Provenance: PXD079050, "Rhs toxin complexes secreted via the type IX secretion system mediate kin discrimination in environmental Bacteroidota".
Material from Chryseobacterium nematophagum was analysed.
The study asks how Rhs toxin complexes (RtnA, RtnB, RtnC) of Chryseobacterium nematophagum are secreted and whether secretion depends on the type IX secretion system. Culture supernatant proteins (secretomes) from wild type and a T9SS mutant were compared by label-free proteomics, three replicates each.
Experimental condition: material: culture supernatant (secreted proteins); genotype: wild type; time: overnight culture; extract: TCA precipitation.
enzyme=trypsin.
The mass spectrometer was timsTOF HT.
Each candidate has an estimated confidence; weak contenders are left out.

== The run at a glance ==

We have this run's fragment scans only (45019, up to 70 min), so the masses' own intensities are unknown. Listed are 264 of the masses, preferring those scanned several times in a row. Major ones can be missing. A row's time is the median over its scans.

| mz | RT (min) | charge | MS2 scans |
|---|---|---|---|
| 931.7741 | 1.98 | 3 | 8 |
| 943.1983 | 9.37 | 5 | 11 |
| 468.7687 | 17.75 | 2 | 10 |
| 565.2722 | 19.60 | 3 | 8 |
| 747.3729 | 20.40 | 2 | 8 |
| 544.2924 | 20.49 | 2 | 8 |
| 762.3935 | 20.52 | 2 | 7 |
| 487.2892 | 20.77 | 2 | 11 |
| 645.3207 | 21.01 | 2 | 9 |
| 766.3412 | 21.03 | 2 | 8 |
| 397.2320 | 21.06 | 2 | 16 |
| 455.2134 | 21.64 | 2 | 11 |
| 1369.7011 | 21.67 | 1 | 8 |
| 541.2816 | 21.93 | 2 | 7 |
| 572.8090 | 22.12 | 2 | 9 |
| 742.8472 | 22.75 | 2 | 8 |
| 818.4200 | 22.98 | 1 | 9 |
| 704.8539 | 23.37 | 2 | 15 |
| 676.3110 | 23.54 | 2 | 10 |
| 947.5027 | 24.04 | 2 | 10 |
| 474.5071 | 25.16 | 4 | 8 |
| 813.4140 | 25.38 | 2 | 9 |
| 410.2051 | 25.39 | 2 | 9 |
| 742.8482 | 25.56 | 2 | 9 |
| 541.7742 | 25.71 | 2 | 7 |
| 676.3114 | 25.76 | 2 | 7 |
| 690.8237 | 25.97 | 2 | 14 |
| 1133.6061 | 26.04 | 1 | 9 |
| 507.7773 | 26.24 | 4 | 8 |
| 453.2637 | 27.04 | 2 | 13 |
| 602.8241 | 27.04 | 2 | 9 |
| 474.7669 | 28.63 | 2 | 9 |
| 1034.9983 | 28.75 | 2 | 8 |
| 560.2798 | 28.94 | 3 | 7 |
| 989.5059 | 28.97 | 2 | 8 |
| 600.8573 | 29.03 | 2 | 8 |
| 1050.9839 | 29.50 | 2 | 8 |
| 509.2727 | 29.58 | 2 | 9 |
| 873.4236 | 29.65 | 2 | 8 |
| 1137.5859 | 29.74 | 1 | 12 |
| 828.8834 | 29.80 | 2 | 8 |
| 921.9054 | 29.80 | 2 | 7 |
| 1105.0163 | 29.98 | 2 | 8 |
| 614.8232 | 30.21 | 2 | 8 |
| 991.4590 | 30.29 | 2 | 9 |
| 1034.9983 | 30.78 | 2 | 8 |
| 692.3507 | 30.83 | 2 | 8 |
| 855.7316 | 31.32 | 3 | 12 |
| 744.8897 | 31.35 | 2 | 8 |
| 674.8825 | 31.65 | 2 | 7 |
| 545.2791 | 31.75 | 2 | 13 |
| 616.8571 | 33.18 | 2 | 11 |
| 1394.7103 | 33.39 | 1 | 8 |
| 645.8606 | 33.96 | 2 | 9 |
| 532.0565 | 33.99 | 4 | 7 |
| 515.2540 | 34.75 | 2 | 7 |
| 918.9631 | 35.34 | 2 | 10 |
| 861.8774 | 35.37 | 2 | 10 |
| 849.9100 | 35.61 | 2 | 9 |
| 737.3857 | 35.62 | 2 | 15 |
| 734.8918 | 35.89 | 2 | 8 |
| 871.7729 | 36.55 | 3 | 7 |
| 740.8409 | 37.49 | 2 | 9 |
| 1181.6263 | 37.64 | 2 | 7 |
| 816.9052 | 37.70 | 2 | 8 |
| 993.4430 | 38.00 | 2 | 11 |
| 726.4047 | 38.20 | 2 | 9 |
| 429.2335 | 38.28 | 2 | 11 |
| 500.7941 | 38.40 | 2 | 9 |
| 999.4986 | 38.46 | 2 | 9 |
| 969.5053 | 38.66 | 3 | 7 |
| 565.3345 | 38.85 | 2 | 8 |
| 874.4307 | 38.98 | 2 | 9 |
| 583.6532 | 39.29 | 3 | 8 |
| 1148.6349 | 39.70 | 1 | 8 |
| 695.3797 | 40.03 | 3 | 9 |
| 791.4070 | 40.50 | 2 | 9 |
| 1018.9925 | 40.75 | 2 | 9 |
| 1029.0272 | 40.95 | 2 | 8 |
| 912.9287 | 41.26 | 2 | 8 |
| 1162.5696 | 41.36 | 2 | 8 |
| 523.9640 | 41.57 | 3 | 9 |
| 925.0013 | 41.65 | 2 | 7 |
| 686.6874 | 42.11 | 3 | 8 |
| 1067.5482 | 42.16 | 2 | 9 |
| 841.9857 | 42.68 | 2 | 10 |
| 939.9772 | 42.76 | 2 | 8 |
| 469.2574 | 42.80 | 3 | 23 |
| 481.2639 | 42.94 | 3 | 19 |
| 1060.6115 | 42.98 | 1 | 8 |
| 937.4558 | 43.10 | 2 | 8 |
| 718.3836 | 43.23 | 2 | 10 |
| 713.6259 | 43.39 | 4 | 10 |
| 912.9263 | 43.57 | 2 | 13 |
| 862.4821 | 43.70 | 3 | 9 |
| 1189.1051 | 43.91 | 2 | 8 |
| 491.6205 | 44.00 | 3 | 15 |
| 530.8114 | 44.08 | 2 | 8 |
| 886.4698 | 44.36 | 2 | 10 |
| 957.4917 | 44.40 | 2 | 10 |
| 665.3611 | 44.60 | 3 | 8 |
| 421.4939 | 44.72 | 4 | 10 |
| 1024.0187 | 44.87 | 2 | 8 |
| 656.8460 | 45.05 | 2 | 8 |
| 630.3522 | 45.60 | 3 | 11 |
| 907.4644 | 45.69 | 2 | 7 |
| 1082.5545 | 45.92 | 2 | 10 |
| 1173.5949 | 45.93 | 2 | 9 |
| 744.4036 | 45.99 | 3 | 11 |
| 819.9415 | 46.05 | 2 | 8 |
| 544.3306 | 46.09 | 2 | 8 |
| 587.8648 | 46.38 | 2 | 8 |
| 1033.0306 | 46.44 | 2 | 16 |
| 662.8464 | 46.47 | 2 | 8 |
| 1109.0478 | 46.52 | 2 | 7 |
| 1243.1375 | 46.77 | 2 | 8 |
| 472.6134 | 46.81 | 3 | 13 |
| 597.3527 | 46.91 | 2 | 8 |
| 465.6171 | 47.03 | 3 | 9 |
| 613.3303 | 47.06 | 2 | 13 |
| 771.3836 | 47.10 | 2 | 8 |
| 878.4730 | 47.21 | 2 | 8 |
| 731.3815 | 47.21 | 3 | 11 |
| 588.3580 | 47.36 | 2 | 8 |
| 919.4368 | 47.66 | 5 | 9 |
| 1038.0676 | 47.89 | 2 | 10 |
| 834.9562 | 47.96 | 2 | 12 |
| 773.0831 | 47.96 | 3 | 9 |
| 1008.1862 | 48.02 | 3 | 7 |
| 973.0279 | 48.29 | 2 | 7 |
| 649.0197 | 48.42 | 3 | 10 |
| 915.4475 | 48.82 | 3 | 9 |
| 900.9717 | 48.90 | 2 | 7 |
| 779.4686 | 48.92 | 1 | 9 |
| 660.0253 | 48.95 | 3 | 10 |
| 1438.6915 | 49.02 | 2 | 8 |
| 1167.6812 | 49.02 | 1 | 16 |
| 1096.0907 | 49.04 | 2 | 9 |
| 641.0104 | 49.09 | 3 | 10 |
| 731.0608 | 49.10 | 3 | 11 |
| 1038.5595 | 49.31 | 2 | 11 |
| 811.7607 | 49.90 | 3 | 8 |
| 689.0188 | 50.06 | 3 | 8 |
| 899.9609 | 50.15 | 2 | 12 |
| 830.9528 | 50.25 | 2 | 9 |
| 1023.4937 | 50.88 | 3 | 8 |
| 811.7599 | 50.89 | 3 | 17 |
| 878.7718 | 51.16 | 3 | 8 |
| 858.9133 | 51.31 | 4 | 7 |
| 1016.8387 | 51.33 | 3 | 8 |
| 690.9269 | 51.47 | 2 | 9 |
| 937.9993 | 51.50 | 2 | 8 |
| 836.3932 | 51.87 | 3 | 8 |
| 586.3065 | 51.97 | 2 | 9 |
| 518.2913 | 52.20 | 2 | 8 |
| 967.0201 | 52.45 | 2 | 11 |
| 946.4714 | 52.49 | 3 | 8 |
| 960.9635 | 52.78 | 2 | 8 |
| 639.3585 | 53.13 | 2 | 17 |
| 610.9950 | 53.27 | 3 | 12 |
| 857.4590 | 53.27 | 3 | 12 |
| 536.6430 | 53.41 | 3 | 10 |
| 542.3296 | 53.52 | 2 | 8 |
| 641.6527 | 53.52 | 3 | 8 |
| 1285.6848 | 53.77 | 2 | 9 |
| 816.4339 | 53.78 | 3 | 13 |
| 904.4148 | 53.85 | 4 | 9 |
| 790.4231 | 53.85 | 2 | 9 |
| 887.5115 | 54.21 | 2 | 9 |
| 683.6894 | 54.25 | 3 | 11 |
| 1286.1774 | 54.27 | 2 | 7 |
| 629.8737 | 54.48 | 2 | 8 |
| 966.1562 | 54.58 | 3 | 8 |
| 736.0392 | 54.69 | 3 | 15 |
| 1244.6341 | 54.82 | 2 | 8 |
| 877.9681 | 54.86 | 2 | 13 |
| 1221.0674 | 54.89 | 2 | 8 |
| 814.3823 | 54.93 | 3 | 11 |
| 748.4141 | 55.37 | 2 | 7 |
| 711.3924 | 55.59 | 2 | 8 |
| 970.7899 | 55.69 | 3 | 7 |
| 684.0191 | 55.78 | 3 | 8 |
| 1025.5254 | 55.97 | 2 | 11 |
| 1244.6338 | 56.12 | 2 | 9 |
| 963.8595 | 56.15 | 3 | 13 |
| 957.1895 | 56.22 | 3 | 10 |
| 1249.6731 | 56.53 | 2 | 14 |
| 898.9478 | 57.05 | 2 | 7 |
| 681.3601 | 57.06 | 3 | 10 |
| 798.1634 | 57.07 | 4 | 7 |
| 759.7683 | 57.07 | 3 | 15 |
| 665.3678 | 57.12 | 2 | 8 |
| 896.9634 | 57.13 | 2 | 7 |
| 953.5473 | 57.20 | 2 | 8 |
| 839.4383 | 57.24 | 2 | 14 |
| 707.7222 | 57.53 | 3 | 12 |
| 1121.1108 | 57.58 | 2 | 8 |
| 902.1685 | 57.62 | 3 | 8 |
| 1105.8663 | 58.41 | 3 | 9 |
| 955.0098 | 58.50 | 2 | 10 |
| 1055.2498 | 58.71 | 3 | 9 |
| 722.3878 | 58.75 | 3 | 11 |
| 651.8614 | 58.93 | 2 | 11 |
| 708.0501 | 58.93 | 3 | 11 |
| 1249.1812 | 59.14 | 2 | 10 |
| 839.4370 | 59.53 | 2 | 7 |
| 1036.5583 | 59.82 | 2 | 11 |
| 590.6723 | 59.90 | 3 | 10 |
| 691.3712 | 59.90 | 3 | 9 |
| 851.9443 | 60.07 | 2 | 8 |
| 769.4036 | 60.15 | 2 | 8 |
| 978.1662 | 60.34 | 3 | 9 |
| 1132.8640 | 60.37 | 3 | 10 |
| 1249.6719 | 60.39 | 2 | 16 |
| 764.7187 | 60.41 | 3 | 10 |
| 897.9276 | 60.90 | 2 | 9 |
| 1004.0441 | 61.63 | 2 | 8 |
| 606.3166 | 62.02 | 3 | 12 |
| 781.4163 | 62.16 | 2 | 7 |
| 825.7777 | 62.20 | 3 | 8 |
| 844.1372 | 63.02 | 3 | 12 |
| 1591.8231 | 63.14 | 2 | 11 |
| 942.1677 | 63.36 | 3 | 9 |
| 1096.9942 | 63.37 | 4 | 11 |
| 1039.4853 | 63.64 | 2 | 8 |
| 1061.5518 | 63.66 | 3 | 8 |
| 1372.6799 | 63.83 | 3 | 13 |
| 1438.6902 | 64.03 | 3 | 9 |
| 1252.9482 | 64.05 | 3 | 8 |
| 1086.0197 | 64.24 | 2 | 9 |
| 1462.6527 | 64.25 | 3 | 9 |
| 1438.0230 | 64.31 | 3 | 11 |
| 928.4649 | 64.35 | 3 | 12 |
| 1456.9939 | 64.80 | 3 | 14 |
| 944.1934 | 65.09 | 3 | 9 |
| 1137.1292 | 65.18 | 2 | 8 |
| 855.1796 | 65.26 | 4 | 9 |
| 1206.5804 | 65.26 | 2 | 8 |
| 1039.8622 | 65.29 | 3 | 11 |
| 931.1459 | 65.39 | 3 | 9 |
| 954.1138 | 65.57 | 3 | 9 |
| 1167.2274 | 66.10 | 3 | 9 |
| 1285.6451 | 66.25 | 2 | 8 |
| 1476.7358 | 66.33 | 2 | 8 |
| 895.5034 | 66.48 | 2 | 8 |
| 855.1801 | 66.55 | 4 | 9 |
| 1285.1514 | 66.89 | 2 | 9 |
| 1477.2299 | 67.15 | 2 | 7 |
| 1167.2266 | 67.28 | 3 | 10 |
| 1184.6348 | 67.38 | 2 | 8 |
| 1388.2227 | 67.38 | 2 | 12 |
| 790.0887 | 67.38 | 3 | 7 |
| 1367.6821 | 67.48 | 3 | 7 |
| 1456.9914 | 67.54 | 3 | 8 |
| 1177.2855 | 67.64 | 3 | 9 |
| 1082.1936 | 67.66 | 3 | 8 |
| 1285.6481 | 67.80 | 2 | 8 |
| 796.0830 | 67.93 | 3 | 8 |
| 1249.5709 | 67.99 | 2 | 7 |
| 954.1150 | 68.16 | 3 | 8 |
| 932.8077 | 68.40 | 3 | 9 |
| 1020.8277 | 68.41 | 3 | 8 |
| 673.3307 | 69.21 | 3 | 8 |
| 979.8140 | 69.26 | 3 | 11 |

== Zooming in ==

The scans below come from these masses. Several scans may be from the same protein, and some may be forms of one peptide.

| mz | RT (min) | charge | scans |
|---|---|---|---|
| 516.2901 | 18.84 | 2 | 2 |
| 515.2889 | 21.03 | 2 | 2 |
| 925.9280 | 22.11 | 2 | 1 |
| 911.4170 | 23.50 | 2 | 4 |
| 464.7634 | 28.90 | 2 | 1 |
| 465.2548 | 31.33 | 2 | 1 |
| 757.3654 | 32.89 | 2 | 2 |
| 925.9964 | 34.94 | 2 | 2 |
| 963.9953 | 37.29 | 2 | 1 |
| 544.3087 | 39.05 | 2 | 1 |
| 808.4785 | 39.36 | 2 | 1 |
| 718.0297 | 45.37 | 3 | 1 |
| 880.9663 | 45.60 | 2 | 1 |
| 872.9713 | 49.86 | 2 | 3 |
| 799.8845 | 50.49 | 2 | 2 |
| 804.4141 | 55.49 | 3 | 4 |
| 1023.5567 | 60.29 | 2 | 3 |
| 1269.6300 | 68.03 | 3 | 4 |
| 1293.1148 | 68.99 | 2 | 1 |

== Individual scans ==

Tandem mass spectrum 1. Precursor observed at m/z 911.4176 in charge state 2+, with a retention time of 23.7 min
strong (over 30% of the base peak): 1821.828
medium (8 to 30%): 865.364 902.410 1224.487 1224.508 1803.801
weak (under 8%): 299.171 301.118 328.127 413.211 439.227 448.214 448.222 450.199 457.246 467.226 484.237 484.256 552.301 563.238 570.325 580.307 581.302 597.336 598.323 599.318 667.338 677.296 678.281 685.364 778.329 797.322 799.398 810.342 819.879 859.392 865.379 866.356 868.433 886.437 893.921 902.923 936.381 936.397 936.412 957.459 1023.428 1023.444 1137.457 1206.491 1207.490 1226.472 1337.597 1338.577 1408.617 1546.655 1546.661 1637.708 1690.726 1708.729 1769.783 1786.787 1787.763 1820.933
First choice: LANN[Deamidated]ALSNSASTNDGDTR
ID confidence: tentative, 60%
Other candidates: LAN[Deamidated]NALSNSASTNDGDTR (doubtful, 5%)
Positional isomers that this scan does not fully resolve.
From: GEVED domain-containing protein (D1632_15945, A0A3M7LAN5), if the peptide is right
Peak identities for the leading candidate: y4+ 448.214, y5+ 563.238, y6+ 677.296, y7+ 778.329, y8+ 865.364, y9+ 936.397, y10+ 1023.428, y11+ 1137.457, y12+ 1224.508, y13+ 1337.597, y14+ 1408.617, y16+ 1637.708, y17+ 1708.729, b3+ 299.171, b6+ 598.323, b7+ 685.364, b8+ 799.398, b9+ 886.437, b10+ 957.459, b16+ 1546.661, y12-H2O+ 1206.491, y12-NH3+ 1207.490, y16-H2O++ 810.342, y17-H2O+ 1690.726, b5-H2O+ 467.226, b6-H2O+ 580.307, b6-NH3+ 581.302, b7-H2O+ 667.338, b9-H2O+ 868.433, a6+ 570.325, precursor-H2O++ 902.410, precursor+ 1821.828

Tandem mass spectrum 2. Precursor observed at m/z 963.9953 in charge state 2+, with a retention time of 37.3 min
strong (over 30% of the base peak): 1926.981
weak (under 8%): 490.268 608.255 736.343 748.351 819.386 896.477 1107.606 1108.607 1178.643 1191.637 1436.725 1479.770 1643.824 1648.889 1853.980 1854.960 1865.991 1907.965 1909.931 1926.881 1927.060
First choice: GNLYC[Carbamidomethyl]KPSVTIEIYNR
ID confidence: tentative, 60%
Other candidates: n/a
From: DUF3324 domain-containing protein (D1632_18080, A0A3M7L871), if the peptide is right
Peak identities: y10+ 1191.637, y12+ 1479.770, b5+ 608.255, b6+ 736.343, precursor+ 1926.981

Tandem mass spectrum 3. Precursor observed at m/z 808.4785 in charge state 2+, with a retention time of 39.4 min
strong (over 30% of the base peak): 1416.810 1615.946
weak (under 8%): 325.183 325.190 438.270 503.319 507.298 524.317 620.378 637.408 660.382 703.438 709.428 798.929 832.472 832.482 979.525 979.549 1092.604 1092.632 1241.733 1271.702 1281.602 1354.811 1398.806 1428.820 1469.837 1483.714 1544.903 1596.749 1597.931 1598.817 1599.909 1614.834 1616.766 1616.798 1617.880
First choice: AKPNLIFESIKIDK
ID confidence: confident, 99%
Other candidates: n/a
From: DUF3324 domain-containing protein (D1632_18080, A0A3M7L871)
Peak identities: y4+ 503.319, y6+ 703.438, y7+ 832.482, y8+ 979.549, y9+ 1092.632, y11++ 660.382, y12+ 1416.810, y13+ 1544.903, b5+ 524.317, b6+ 637.408, b11+ 1241.733, b12+ 1354.811, b13+ 1469.837, y12-H2O+ 1398.806, b5-NH3+ 507.298, b6-NH3+ 620.378, precursor+ 1615.946, internal-PNL 325.190, internal-PNLI 438.270

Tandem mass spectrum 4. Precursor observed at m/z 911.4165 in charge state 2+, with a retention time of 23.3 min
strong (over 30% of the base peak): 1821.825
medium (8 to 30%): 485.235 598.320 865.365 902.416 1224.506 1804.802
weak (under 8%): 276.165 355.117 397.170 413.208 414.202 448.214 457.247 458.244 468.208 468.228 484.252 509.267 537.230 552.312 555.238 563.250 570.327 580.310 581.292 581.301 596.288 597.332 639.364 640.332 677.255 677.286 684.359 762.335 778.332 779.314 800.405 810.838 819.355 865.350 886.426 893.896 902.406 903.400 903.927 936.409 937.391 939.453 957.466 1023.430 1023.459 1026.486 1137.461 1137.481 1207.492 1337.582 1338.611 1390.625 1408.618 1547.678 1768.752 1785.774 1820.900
First choice: LANN[Deamidated]ALSNSASTNDGDTR
ID confidence: tentative, 55%
Other candidates: LAN[Deamidated]NALSNSASTNDGDTR (tentative, 40%)
Positional isomers that this scan does not fully resolve.
From: GEVED domain-containing protein (D1632_15945, A0A3M7LAN5)
Peak identities for the leading candidate: y2+ 276.165, y4+ 448.214, y5+ 563.250, y6+ 677.286, y7+ 778.332, y8+ 865.365, y9+ 936.409, y10+ 1023.430, y11+ 1137.481, y12+ 1224.506, y13+ 1337.582, y14+ 1408.618, y15++ 762.335, y16++ 819.355, b4+ 414.202, b5+ 485.235, b6+ 598.320, b9+ 886.426, b10+ 957.466, y12-NH3+ 1207.492, y14-H2O+ 1390.625, y16-NH3++ 810.838, b4-NH3+ 397.170, b5-NH3+ 468.208, b6-H2O+ 580.310, b6-NH3+ 581.292, b10-H2O+ 939.453, b11-H2O+ 1026.486, a6+ 570.327, precursor-H2O++ 902.406, precursor+ 1821.825

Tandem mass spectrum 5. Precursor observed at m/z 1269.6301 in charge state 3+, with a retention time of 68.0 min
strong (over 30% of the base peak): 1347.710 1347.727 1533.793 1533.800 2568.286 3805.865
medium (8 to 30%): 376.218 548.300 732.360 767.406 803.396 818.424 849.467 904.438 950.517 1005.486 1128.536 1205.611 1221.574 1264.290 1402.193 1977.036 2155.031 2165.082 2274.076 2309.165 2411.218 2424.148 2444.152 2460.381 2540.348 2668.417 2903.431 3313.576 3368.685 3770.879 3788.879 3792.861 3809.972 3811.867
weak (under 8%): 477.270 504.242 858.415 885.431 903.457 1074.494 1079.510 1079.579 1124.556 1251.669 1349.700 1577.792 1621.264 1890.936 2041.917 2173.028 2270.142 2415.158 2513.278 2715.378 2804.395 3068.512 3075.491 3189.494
First choice: FQVEEVATTSFGTTGSSTQTLTWPTAQTSTIATGATK
ID confidence: confident, 99%
Other candidates: n/a
From: GEVED domain-containing protein (D1632_15945, A0A3M7LAN5)
Peak identities: y4+ 376.218, y5+ 477.270, y6+ 548.300, y9+ 849.467, y10+ 950.517, y14+ 1347.710, y15+ 1533.793, y15++ 767.406, y19+ 1977.036, y21+ 2165.082, y23+ 2309.165, y24++ 1205.611, y26+ 2568.286, y27+ 2715.378, y29+ 2903.431, y31+ 3075.491, b4+ 504.242, b6+ 732.360, b7+ 803.396, b8+ 904.438, b9+ 1005.486, b21+ 2173.028, b22+ 2274.076, b10-H2O+ 1074.494, b11-H2O+ 1221.574, b20-H2O+ 2041.917, b21-H2O+ 2155.031, b32-NH3+ 3313.576

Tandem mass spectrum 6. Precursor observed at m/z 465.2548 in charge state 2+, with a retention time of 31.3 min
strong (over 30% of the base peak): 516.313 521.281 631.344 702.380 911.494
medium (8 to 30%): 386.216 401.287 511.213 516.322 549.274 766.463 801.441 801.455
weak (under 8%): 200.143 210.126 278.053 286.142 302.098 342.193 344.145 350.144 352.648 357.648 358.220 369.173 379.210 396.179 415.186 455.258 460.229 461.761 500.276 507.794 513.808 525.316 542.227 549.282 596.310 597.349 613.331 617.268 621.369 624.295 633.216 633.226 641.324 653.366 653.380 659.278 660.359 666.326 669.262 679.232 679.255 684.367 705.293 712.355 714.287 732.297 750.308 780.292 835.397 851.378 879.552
First choice: QVAN[Deamidated]DLLR
ID confidence: confident, 99%
Other candidates: n/a
From: GEVED domain-containing protein (D1632_15945, A0A3M7LAN5)
Peak identities: y3+ 401.287, y4+ 516.313, y5+ 631.344, y6+ 702.380, y7+ 801.441, y5-H2O+ 613.331, y6-H2O+ 684.367, b2-H2O+ 210.126, b5-H2O+ 511.213, b6-H2O+ 624.295, a2+ 200.143, internal-VAN[Deamidated] 286.142, internal-AN[Deamidated]D 302.098, internal-N[Deamidated]DL 344.145

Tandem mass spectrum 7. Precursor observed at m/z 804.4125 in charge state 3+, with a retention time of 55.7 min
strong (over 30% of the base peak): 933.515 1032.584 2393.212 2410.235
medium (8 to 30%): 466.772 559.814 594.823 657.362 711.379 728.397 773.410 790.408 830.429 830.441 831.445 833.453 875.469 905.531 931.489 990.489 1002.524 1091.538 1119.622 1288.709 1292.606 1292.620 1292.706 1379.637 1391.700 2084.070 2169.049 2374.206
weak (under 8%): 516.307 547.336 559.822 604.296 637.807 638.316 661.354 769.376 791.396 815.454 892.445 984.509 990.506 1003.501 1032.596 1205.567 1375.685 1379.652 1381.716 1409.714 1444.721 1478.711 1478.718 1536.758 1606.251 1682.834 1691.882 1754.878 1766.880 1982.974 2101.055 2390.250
First choice: LSDRFLNDFTTVATGGAILDER
ID confidence: tentative, 60%
Other candidates: n/a
From: GEVED domain-containing protein (D1632_15945, A0A3M7LAN5), if the peptide is right
Peak identities: y8+ 830.441, y9+ 931.489, y10+ 1002.524, b12+ 1409.714, b14++ 791.396, b17+ 1766.880, y10-H2O+ 984.509, b12-H2O+ 1391.700, a12+ 1381.716, y8+ M+1 831.445

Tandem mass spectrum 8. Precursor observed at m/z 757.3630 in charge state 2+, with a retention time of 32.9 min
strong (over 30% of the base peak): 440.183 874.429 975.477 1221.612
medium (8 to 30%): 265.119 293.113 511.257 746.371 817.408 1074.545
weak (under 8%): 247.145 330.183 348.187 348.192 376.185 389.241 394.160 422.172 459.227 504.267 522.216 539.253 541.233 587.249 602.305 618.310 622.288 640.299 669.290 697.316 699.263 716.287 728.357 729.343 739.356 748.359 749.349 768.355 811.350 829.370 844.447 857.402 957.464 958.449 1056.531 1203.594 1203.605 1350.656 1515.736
First choice: YEFVTGAQNDEIK
ID confidence: confident, 99%
Other candidates: n/a
From: GEVED domain-containing protein (D1632_15945, A0A3M7LAN5)
Peak identities: y3+ 389.241, y4+ 504.267, y5+ 618.310, y6+ 746.371, y7+ 817.408, y8+ 874.429, y9+ 975.477, y10+ 1074.545, y11+ 1221.612, y12+ 1350.656, b2+ 293.113, b3+ 440.183, b4+ 539.253, b5+ 640.299, b6+ 697.316, b7+ 768.355, y6-H2O+ 728.357, y6-NH3+ 729.343, y8-NH3+ 857.402, y9-H2O+ 957.464, y9-NH3+ 958.449, y10-H2O+ 1056.531, y11-H2O+ 1203.605, y11-H2O++ 602.305, b3-H2O+ 422.172, b5-H2O+ 622.288, a2+ 265.119, a4+ 511.257, precursor-H2O++ 748.359, internal-FV 247.145, internal-FVT-H2O 330.183, internal-FVT 348.192, internal-EFV 376.185

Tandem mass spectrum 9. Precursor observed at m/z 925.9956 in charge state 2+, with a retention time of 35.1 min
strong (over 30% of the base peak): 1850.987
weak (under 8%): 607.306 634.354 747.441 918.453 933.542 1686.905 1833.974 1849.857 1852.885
First choice: KGVSYVLSVPVN[Deamidated]NTSGTK
ID confidence: tentative, 55%
Other candidates: n/a
From: GEVED domain-containing protein (D1632_15945, A0A3M7LAN5), if the peptide is right
Peak identities: y6+ 607.306, y9+ 918.453, b6+ 634.354, b7+ 747.441, b9+ 933.542, precursor+ 1850.987

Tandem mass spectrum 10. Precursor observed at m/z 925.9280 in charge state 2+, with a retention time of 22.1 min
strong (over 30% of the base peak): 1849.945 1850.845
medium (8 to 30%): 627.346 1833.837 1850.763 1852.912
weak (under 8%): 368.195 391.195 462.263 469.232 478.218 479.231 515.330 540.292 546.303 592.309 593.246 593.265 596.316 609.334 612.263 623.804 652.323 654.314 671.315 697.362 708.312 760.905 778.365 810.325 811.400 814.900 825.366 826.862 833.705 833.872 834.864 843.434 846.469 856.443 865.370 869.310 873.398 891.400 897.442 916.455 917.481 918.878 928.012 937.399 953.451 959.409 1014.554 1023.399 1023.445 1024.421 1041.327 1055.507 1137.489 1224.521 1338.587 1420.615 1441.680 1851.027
First choice: LANNTLSNSASANDSDTR
ID confidence: fairly confident, 90%
Other candidates: n/a
From: a variant or close relative of GEVED domain-containing protein (D1632_15945, A0A3M7LAN5)
Peak identities: y3+ 391.195, y4+ 478.218, y5+ 593.246, y8+ 865.370, y10+ 1023.445, y11+ 1137.489, y12+ 1224.521, y16++ 833.872, b6+ 627.346, y14-H2O+ 1420.615, y16-NH3++ 825.366, b6-H2O+ 609.334, b7-NH3+ 697.362, b8-NH3+ 811.400, b9-H2O+ 897.442, b11-H2O+ 1055.507

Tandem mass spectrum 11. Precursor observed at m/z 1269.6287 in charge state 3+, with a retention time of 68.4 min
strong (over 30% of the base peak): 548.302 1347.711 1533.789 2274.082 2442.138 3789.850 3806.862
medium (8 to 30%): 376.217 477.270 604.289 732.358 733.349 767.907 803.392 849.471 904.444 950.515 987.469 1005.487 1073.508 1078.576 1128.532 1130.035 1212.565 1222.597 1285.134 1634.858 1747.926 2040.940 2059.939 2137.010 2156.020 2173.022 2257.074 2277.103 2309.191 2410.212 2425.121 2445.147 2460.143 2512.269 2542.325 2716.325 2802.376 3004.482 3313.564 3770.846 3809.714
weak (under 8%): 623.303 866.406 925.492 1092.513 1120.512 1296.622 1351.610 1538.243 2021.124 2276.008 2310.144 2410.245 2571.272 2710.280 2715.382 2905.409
The same precursor as scan 5 and at about the same time. Recurring here: scan 5's y5+, y6+, y9+, y10+, y14+, y15+, y23+ and y27+.
First choice: FQVEEVATTSFGTTGSSTQTLTWPTAQTSTIATGATK
ID confidence: confident, 99%
Other candidates: n/a
From: GEVED domain-containing protein (D1632_15945, A0A3M7LAN5)
Peak identities: y4+ 376.217, y5+ 477.270, y6+ 548.302, y9+ 849.471, y10+ 950.515, y11+ 1078.576, y14+ 1347.711, y15+ 1533.789, y16+ 1634.858, y17+ 1747.926, y23+ 2309.191, y24+ 2410.212, y27+ 2715.382, y28+ 2802.376, y30+ 3004.482, y31++ 1538.243, b6+ 732.358, b7+ 803.392, b8+ 904.444, b9+ 1005.487, b10+ 1092.513, b12+ 1296.622, b20+ 2059.939, b21+ 2173.022, b22+ 2274.082, b23+ 2460.143, b9-H2O+ 987.469, b21-NH3+ 2156.020, b22-NH3+ 2257.074, b23-H2O+ 2442.138, b32-NH3+ 3313.564, precursor+ 3806.862

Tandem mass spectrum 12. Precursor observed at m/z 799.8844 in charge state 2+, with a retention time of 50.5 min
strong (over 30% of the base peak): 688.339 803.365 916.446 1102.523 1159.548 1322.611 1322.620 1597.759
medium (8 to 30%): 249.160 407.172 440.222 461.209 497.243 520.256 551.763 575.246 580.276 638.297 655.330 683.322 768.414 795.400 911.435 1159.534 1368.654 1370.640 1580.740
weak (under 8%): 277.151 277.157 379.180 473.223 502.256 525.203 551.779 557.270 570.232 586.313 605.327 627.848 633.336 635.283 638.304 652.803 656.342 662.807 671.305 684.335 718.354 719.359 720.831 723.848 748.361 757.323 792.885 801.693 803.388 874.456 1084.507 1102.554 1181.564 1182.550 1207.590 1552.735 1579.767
First choice: YLYGWIDLNNDGR
ID confidence: tentative, 50%
Other candidates: YLYGWLDLNNDGR (tentative, 50%)
The sequence fits with Ile and with Leu.
From: GEVED domain-containing protein (D1632_15945, A0A3M7LAN5)
Peak identities for the leading candidate: y4+ 461.209, y5+ 575.246, y6+ 688.339, y7+ 803.365, y8+ 916.446, y9+ 1102.523, y9++ 551.763, y10+ 1159.548, y10++ 580.276, y11+ 1322.611, y12++ 718.354, b2+ 277.157, b3+ 440.222, b4+ 497.243, b5+ 683.322, b7+ 911.435, y6-NH3+ 671.305, y9-H2O+ 1084.507, y11-H2O++ 652.803, a2+ 249.160, internal-YGW 407.172, internal-LYGW 520.256

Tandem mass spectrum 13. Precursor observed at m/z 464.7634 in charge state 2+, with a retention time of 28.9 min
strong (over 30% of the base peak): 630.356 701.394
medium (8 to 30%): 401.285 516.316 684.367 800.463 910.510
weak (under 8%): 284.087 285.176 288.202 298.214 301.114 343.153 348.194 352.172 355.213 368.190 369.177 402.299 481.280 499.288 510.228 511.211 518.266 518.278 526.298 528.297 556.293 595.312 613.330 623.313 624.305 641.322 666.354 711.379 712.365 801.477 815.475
Compared with scan 6, this peptide measures about 0.98 Da lighter. Recurring here: scan 6's y3+ and y4+. Moved by the same mass: scan 6's y5+ to 630.356, y6+ to 701.394, y7+ to 800.463.
First choice: QVANDLLR
ID confidence: confident, 99%
Other candidates: n/a
From: GEVED domain-containing protein (D1632_15945, A0A3M7LAN5)
Peak identities: y2+ 288.202, y3+ 401.285, y4+ 516.316, y5+ 630.356, y6+ 701.394, y7+ 800.463, b6+ 641.322, y4-NH3+ 499.288, y5-NH3+ 613.330, y6-NH3+ 684.367, b5-H2O+ 510.228, b5-NH3+ 511.211, b6-H2O+ 623.313, b6-NH3+ 624.305, internal-AND 301.114

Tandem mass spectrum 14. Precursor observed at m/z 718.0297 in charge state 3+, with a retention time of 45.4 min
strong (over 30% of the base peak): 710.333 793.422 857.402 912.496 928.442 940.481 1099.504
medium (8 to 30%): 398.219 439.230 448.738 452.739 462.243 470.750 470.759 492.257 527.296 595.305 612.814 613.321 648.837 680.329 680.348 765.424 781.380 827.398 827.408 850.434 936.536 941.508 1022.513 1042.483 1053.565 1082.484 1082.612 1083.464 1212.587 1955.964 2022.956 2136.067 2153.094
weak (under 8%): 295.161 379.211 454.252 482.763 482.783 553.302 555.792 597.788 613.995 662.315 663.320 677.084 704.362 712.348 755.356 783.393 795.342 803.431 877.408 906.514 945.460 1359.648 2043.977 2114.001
First choice: HKPESTLFLGNAFDTEFAK
ID confidence: confident, 99%
Other candidates: n/a
From: a variant or close relative of GEVED domain-containing protein (D1632_15945, A0A3M7LAN5)
Peak identities: y5+ 595.305, y6+ 710.333, y7+ 857.402, y8+ 928.442, y9+ 1042.483, y10+ 1099.504, y11+ 1212.587, y12+ 1359.648, b4+ 492.257, b6+ 680.329, b7+ 793.422, b8+ 940.481, b8++ 470.750, b9+ 1053.565, b9++ 527.296, b10++ 555.792, b11++ 612.814, y10-NH3+ 1082.484, y11-H2O++ 597.788, b6-H2O+ 662.315, b6-NH3+ 663.320, b8-NH3++ 462.243, a7+ 765.424, a8+ 912.496, precursor-NH3+++ 712.348, b11++ M+1 613.321

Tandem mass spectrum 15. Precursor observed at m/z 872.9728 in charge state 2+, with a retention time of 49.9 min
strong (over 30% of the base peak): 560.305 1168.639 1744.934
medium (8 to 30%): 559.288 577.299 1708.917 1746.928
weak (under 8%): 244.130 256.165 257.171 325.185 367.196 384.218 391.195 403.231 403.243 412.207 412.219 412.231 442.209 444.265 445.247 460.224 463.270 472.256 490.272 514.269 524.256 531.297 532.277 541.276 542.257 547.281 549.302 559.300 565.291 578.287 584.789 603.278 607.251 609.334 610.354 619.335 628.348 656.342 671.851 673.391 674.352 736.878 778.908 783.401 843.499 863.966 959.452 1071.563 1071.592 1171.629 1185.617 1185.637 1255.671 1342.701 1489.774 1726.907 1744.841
First choice: VGVFSSPPMGLLPQTSK
ID confidence: confident, 99%
Other candidates: n/a
From: DUF3324 domain-containing protein (D1632_18080, A0A3M7L871)
Peak identities: y5+ 560.305, y6+ 673.391, y8+ 843.499, y10+ 1071.592, y11+ 1168.639, y12+ 1255.671, y12++ 628.348, y13+ 1342.701, y13++ 671.851, y14+ 1489.774, b3+ 256.165, b4+ 403.231, b5+ 490.272, b6+ 577.299, b7+ 674.352, b10+ 959.452, b12+ 1185.637, y4-H2O+ 445.247, y12-H2O++ 619.335, y14-NH3++ 736.878, b5-H2O+ 472.256, b6-H2O+ 559.288, b7-H2O+ 656.342, a6+ 549.302, precursor-H2O++ 863.966, precursor+ 1744.934

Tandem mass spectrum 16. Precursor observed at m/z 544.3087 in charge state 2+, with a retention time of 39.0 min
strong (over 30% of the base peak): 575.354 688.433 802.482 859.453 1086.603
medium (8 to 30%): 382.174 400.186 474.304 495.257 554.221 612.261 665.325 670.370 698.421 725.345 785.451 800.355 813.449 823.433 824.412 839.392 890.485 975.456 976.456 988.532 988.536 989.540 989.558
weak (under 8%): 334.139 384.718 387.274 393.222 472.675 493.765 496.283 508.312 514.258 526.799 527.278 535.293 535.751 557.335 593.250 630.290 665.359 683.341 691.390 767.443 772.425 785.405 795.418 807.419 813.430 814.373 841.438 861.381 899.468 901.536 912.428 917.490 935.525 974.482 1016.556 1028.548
First choice: EGVNITSIVR
ID confidence: confident, 99%
Other candidates: n/a
From: DUF3324 domain-containing protein (D1632_18080, A0A3M7L871)
Peak identities: y3+ 387.274, y4+ 474.304, y5+ 575.354, y6+ 688.433, y7+ 802.482, y8+ 901.536, b4+ 400.186, y5-H2O+ 557.335, y7-NH3+ 785.451, b4-H2O+ 382.174, b5-H2O+ 495.257, b7-H2O+ 683.341

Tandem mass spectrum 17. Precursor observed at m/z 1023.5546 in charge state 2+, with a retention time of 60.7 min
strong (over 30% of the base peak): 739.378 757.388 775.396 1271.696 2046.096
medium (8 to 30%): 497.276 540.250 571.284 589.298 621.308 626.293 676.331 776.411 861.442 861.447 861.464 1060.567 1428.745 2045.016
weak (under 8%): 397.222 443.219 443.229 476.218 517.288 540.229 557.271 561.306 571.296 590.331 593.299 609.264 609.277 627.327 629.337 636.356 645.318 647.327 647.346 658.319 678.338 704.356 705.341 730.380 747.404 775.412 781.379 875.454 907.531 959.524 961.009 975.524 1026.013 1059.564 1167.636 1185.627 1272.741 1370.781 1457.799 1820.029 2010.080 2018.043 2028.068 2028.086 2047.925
First choice: GAPYSLSVPISIPSSLSGWK
ID confidence: fairly confident, 90%
Other candidates: n/a
From: GEVED domain-containing protein (D1632_15945, A0A3M7LAN5)
Peak identities: y5+ 590.331, y8+ 861.447, y12+ 1271.696, y12++ 636.356, y13+ 1370.781, y14+ 1457.799, y18++ 959.524, b5+ 476.218, b6+ 589.298, b7+ 676.331, b8+ 775.396, b6-H2O+ 571.284, b7-H2O+ 658.319, b8-H2O+ 757.388, b12-H2O+ 1167.636, a6+ 561.306, a8+ 747.404, precursor+ 2046.096, internal-PYSLSV 647.346

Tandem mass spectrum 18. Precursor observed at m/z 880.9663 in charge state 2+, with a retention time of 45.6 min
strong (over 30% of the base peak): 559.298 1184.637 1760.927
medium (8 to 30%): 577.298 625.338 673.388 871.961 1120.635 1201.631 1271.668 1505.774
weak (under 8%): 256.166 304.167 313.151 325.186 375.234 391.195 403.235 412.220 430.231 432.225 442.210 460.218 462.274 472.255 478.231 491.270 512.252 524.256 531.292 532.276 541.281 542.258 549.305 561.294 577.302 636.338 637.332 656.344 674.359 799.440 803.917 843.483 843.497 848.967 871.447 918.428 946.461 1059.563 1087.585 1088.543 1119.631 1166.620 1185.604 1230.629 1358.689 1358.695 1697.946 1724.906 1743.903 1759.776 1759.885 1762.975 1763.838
Relative to scan 15, this peptide measures about 15.99 Da heavier. Shared peaks include scan 15's b3+, b4+, b6+, b7+, y6+ and y8+. Moved by the same mass, divided by the ion's charge: scan 15's b12+ to 1201.631, y10+ to 1087.585, y11+ to 1184.637, y12+ to 1271.668, y12++ to 636.338.
First choice: VGVFSSPPM[Oxidation]GLLPQTSK
ID confidence: confident, 99%
Other candidates: n/a
From: DUF3324 domain-containing protein (D1632_18080, A0A3M7L871)
Peak identities: y6+ 673.388, y8+ 843.497, y10+ 1087.585, y11+ 1184.637, y12+ 1271.668, y12++ 636.338, y13+ 1358.695, y14+ 1505.774, b3+ 256.166, b4+ 403.235, b6+ 577.298, b7+ 674.359, b11+ 1088.543, b12+ 1201.631, y11-CH4SO+ 1120.635, y11-H2O+ 1166.620, b5-H2O+ 472.255, b7-H2O+ 656.344, a6+ 549.305, precursor-CH4SO++ 848.967, precursor-H2O++ 871.961, precursor+ 1760.927, internal-GVF 304.167, internal-PPM[Oxidation]GL 512.252, internal-PPM[Oxidation]GLL 625.338

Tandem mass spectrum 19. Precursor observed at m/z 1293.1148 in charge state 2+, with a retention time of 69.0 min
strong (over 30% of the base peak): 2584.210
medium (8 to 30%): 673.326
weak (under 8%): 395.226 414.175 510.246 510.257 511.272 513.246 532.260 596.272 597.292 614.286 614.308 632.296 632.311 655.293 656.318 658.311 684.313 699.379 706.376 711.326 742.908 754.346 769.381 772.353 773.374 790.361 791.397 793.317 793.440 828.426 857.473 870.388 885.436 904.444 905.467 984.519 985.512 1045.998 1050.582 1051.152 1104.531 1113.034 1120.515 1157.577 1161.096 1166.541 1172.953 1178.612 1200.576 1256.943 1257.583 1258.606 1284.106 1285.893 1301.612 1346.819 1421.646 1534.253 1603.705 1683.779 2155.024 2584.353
First choice: SWASVTSAIFDYGDTPTLYDFTK
ID confidence: fairly confident, 90%
Other candidates: n/a
From: GEVED domain-containing protein (D1632_15945, A0A3M7LAN5)
Peak identities: y3+ 395.226, y4+ 510.257, y5+ 673.326, y8+ 984.519, y10+ 1200.576, y11+ 1257.583, b6+ 632.311, b8+ 790.361, y6-NH3+ 769.381, b4-H2O+ 414.175, b5-H2O+ 513.246, b6-H2O+ 614.286, b8-H2O+ 772.353, b9-H2O+ 885.436, precursor-H2O++ 1284.106

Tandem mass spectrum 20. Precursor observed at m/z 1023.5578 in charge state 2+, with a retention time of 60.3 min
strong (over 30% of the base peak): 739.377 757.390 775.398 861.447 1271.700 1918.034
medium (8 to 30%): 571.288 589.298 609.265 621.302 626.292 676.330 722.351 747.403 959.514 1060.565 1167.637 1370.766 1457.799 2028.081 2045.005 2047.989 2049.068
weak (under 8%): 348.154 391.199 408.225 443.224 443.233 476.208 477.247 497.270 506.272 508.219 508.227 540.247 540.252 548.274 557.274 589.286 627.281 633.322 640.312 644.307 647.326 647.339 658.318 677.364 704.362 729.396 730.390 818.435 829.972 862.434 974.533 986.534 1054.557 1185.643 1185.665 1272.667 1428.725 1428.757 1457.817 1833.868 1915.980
The same precursor as scan 17 and at about the same time. The peaks in common include scan 17's b6+, b7+, b8+, y8+, y12+, y13+, y14+ and y18++.
First choice: GAPYSLSVPISIPSSLSGWK
ID confidence: fairly confident, 90%
Other candidates: n/a
From: GEVED domain-containing protein (D1632_15945, A0A3M7LAN5)
Peak identities: y4+ 477.247, y6+ 677.364, y8+ 861.447, y9+ 974.533, y12+ 1271.700, y13+ 1370.766, y14+ 1457.799, y14++ 729.396, y18+ 1918.034, y18++ 959.514, b5+ 476.208, b6+ 589.298, b7+ 676.330, b8+ 775.398, b12+ 1185.643, y19-NH3++ 986.534, b6-H2O+ 571.288, b7-H2O+ 658.318, b8-H2O+ 757.390, b11-H2O+ 1054.557, b12-H2O+ 1167.637, a8+ 747.403, internal-PYS 348.154, internal-PYSLS 548.274, internal-PYSLSV 647.339

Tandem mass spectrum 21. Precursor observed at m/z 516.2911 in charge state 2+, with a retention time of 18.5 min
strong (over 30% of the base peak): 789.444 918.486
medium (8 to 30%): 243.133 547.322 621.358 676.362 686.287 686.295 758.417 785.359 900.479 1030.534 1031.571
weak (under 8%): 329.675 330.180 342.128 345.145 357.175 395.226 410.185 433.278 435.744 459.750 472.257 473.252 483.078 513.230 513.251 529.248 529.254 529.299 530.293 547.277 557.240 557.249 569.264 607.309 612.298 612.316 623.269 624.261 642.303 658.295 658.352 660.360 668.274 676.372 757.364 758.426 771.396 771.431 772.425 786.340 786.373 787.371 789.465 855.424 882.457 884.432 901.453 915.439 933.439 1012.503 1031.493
First choice: IEIENTGKK
ID confidence: confident, 99%
Other candidates: n/a
From: DUF3324 domain-containing protein (D1632_18080, A0A3M7L871)
Peak identities: y4+ 433.278, y5+ 547.322, y6+ 676.362, y7+ 789.444, y7++ 395.226, y8+ 918.486, y8++ 459.750, b2+ 243.133, b7+ 757.364, y5-NH3+ 530.293, y6-H2O+ 658.352, y6-H2O++ 329.675, y7-H2O+ 771.431, y7-NH3+ 772.425, y8-H2O+ 900.479, y8-NH3+ 901.453, precursor+ 1031.571, internal-IEN 357.175

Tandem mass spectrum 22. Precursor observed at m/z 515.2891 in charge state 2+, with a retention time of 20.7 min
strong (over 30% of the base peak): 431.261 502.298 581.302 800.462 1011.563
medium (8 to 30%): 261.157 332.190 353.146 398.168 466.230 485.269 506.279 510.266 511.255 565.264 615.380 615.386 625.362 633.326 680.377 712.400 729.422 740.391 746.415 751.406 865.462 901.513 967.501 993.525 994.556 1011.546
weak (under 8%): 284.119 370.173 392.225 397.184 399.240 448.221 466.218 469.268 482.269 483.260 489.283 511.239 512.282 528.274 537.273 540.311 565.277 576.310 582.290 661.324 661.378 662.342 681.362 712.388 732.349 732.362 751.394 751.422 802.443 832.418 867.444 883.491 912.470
First choice: QTANIAVANK
ID confidence: confident, 99%
Other candidates: n/a
From: DUF3324 domain-containing protein (D1632_18080, A0A3M7L871)
Peak identities: y2+ 261.157, y3+ 332.190, y4+ 431.261, y5+ 502.298, y6+ 615.380, y7+ 729.422, y8+ 800.462, y9+ 901.513, b5+ 528.274, y5-NH3+ 485.269, y7-NH3+ 712.400, y8-NH3++ 392.225, y9-H2O+ 883.491, b3-NH3+ 284.119, b4-H2O+ 397.184, b4-NH3+ 398.168, b5-H2O+ 510.266, b5-NH3+ 511.255, b6-H2O+ 581.302, b6-NH3+ 582.290, b7-H2O+ 680.377, b7-NH3+ 681.362, b8-H2O+ 751.406, b9-H2O+ 865.462, precursor-H2O++ 506.279

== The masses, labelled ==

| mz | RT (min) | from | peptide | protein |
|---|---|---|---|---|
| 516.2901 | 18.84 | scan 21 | IEIENTGKK | DUF3324 domain-containing protein (A0A3M7L871) |
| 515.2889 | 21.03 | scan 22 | QTANIAVANK | DUF3324 domain-containing protein (A0A3M7L871) |
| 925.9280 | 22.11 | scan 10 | LANNTLSNSASANDSDTR | a variant or close relative of GEVED domain-containing protein (A0A3M7LAN5) |
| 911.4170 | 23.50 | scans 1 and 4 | LANN[Deamidated]ALSNSASTNDGDTR (uncertain) | GEVED domain-containing protein (A0A3M7LAN5), if the peptide is right |
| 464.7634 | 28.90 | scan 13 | QVANDLLR | GEVED domain-containing protein (A0A3M7LAN5) |
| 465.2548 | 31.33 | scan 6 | QVAN[Deamidated]DLLR | GEVED domain-containing protein (A0A3M7LAN5) |
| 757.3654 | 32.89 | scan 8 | YEFVTGAQNDEIK | GEVED domain-containing protein (A0A3M7LAN5) |
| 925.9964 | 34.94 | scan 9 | KGVSYVLSVPVN[Deamidated]NTSGTK (uncertain) | GEVED domain-containing protein (A0A3M7LAN5), if the peptide is right |
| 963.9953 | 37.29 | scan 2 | GNLYC[Carbamidomethyl]KPSVTIEIYNR (uncertain) | DUF3324 domain-containing protein (A0A3M7L871), if the peptide is right |
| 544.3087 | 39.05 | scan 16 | EGVNITSIVR | DUF3324 domain-containing protein (A0A3M7L871) |
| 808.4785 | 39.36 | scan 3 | AKPNLIFESIKIDK | DUF3324 domain-containing protein (A0A3M7L871) |
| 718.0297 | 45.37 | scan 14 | HKPESTLFLGNAFDTEFAK | a variant or close relative of GEVED domain-containing protein (A0A3M7LAN5) |
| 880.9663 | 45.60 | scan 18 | VGVFSSPPM[Oxidation]GLLPQTSK | DUF3324 domain-containing protein (A0A3M7L871) |
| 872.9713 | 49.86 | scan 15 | VGVFSSPPMGLLPQTSK | DUF3324 domain-containing protein (A0A3M7L871) |
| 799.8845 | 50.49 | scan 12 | YLYGWIDLNNDGR (I or L uncertain) | GEVED domain-containing protein (A0A3M7LAN5) |
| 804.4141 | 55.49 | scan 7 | LSDRFLNDFTTVATGGAILDER (uncertain) | GEVED domain-containing protein (A0A3M7LAN5), if the peptide is right |
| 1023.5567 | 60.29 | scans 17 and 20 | GAPYSLSVPISIPSSLSGWK | GEVED domain-containing protein (A0A3M7LAN5) |
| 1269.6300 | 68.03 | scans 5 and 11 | FQVEEVATTSFGTTGSSTQTLTWPTAQTSTIATGATK | GEVED domain-containing protein (A0A3M7LAN5) |
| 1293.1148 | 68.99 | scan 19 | SWASVTSAIFDYGDTPTLYDFTK | GEVED domain-containing protein (A0A3M7LAN5) |

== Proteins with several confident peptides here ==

- Scans 3, 15, 16, 18, 21 and 22: 5 peptides of DUF3324 domain-containing protein (D1632_18080, A0A3M7L871). These scans cover residues 44-52, 139-148, 162-175, 180-189 and 211-227 of its 266 residues. Scan 2 may belong here too.
- Scans 4, 5, 6, 8, 10, 11, 12, 13, 14, 17, 19 and 20: 9 peptides of GEVED domain-containing protein (D1632_15945, A0A3M7LAN5) or of its close relatives. Scans 1, 7 and 9 may belong here too.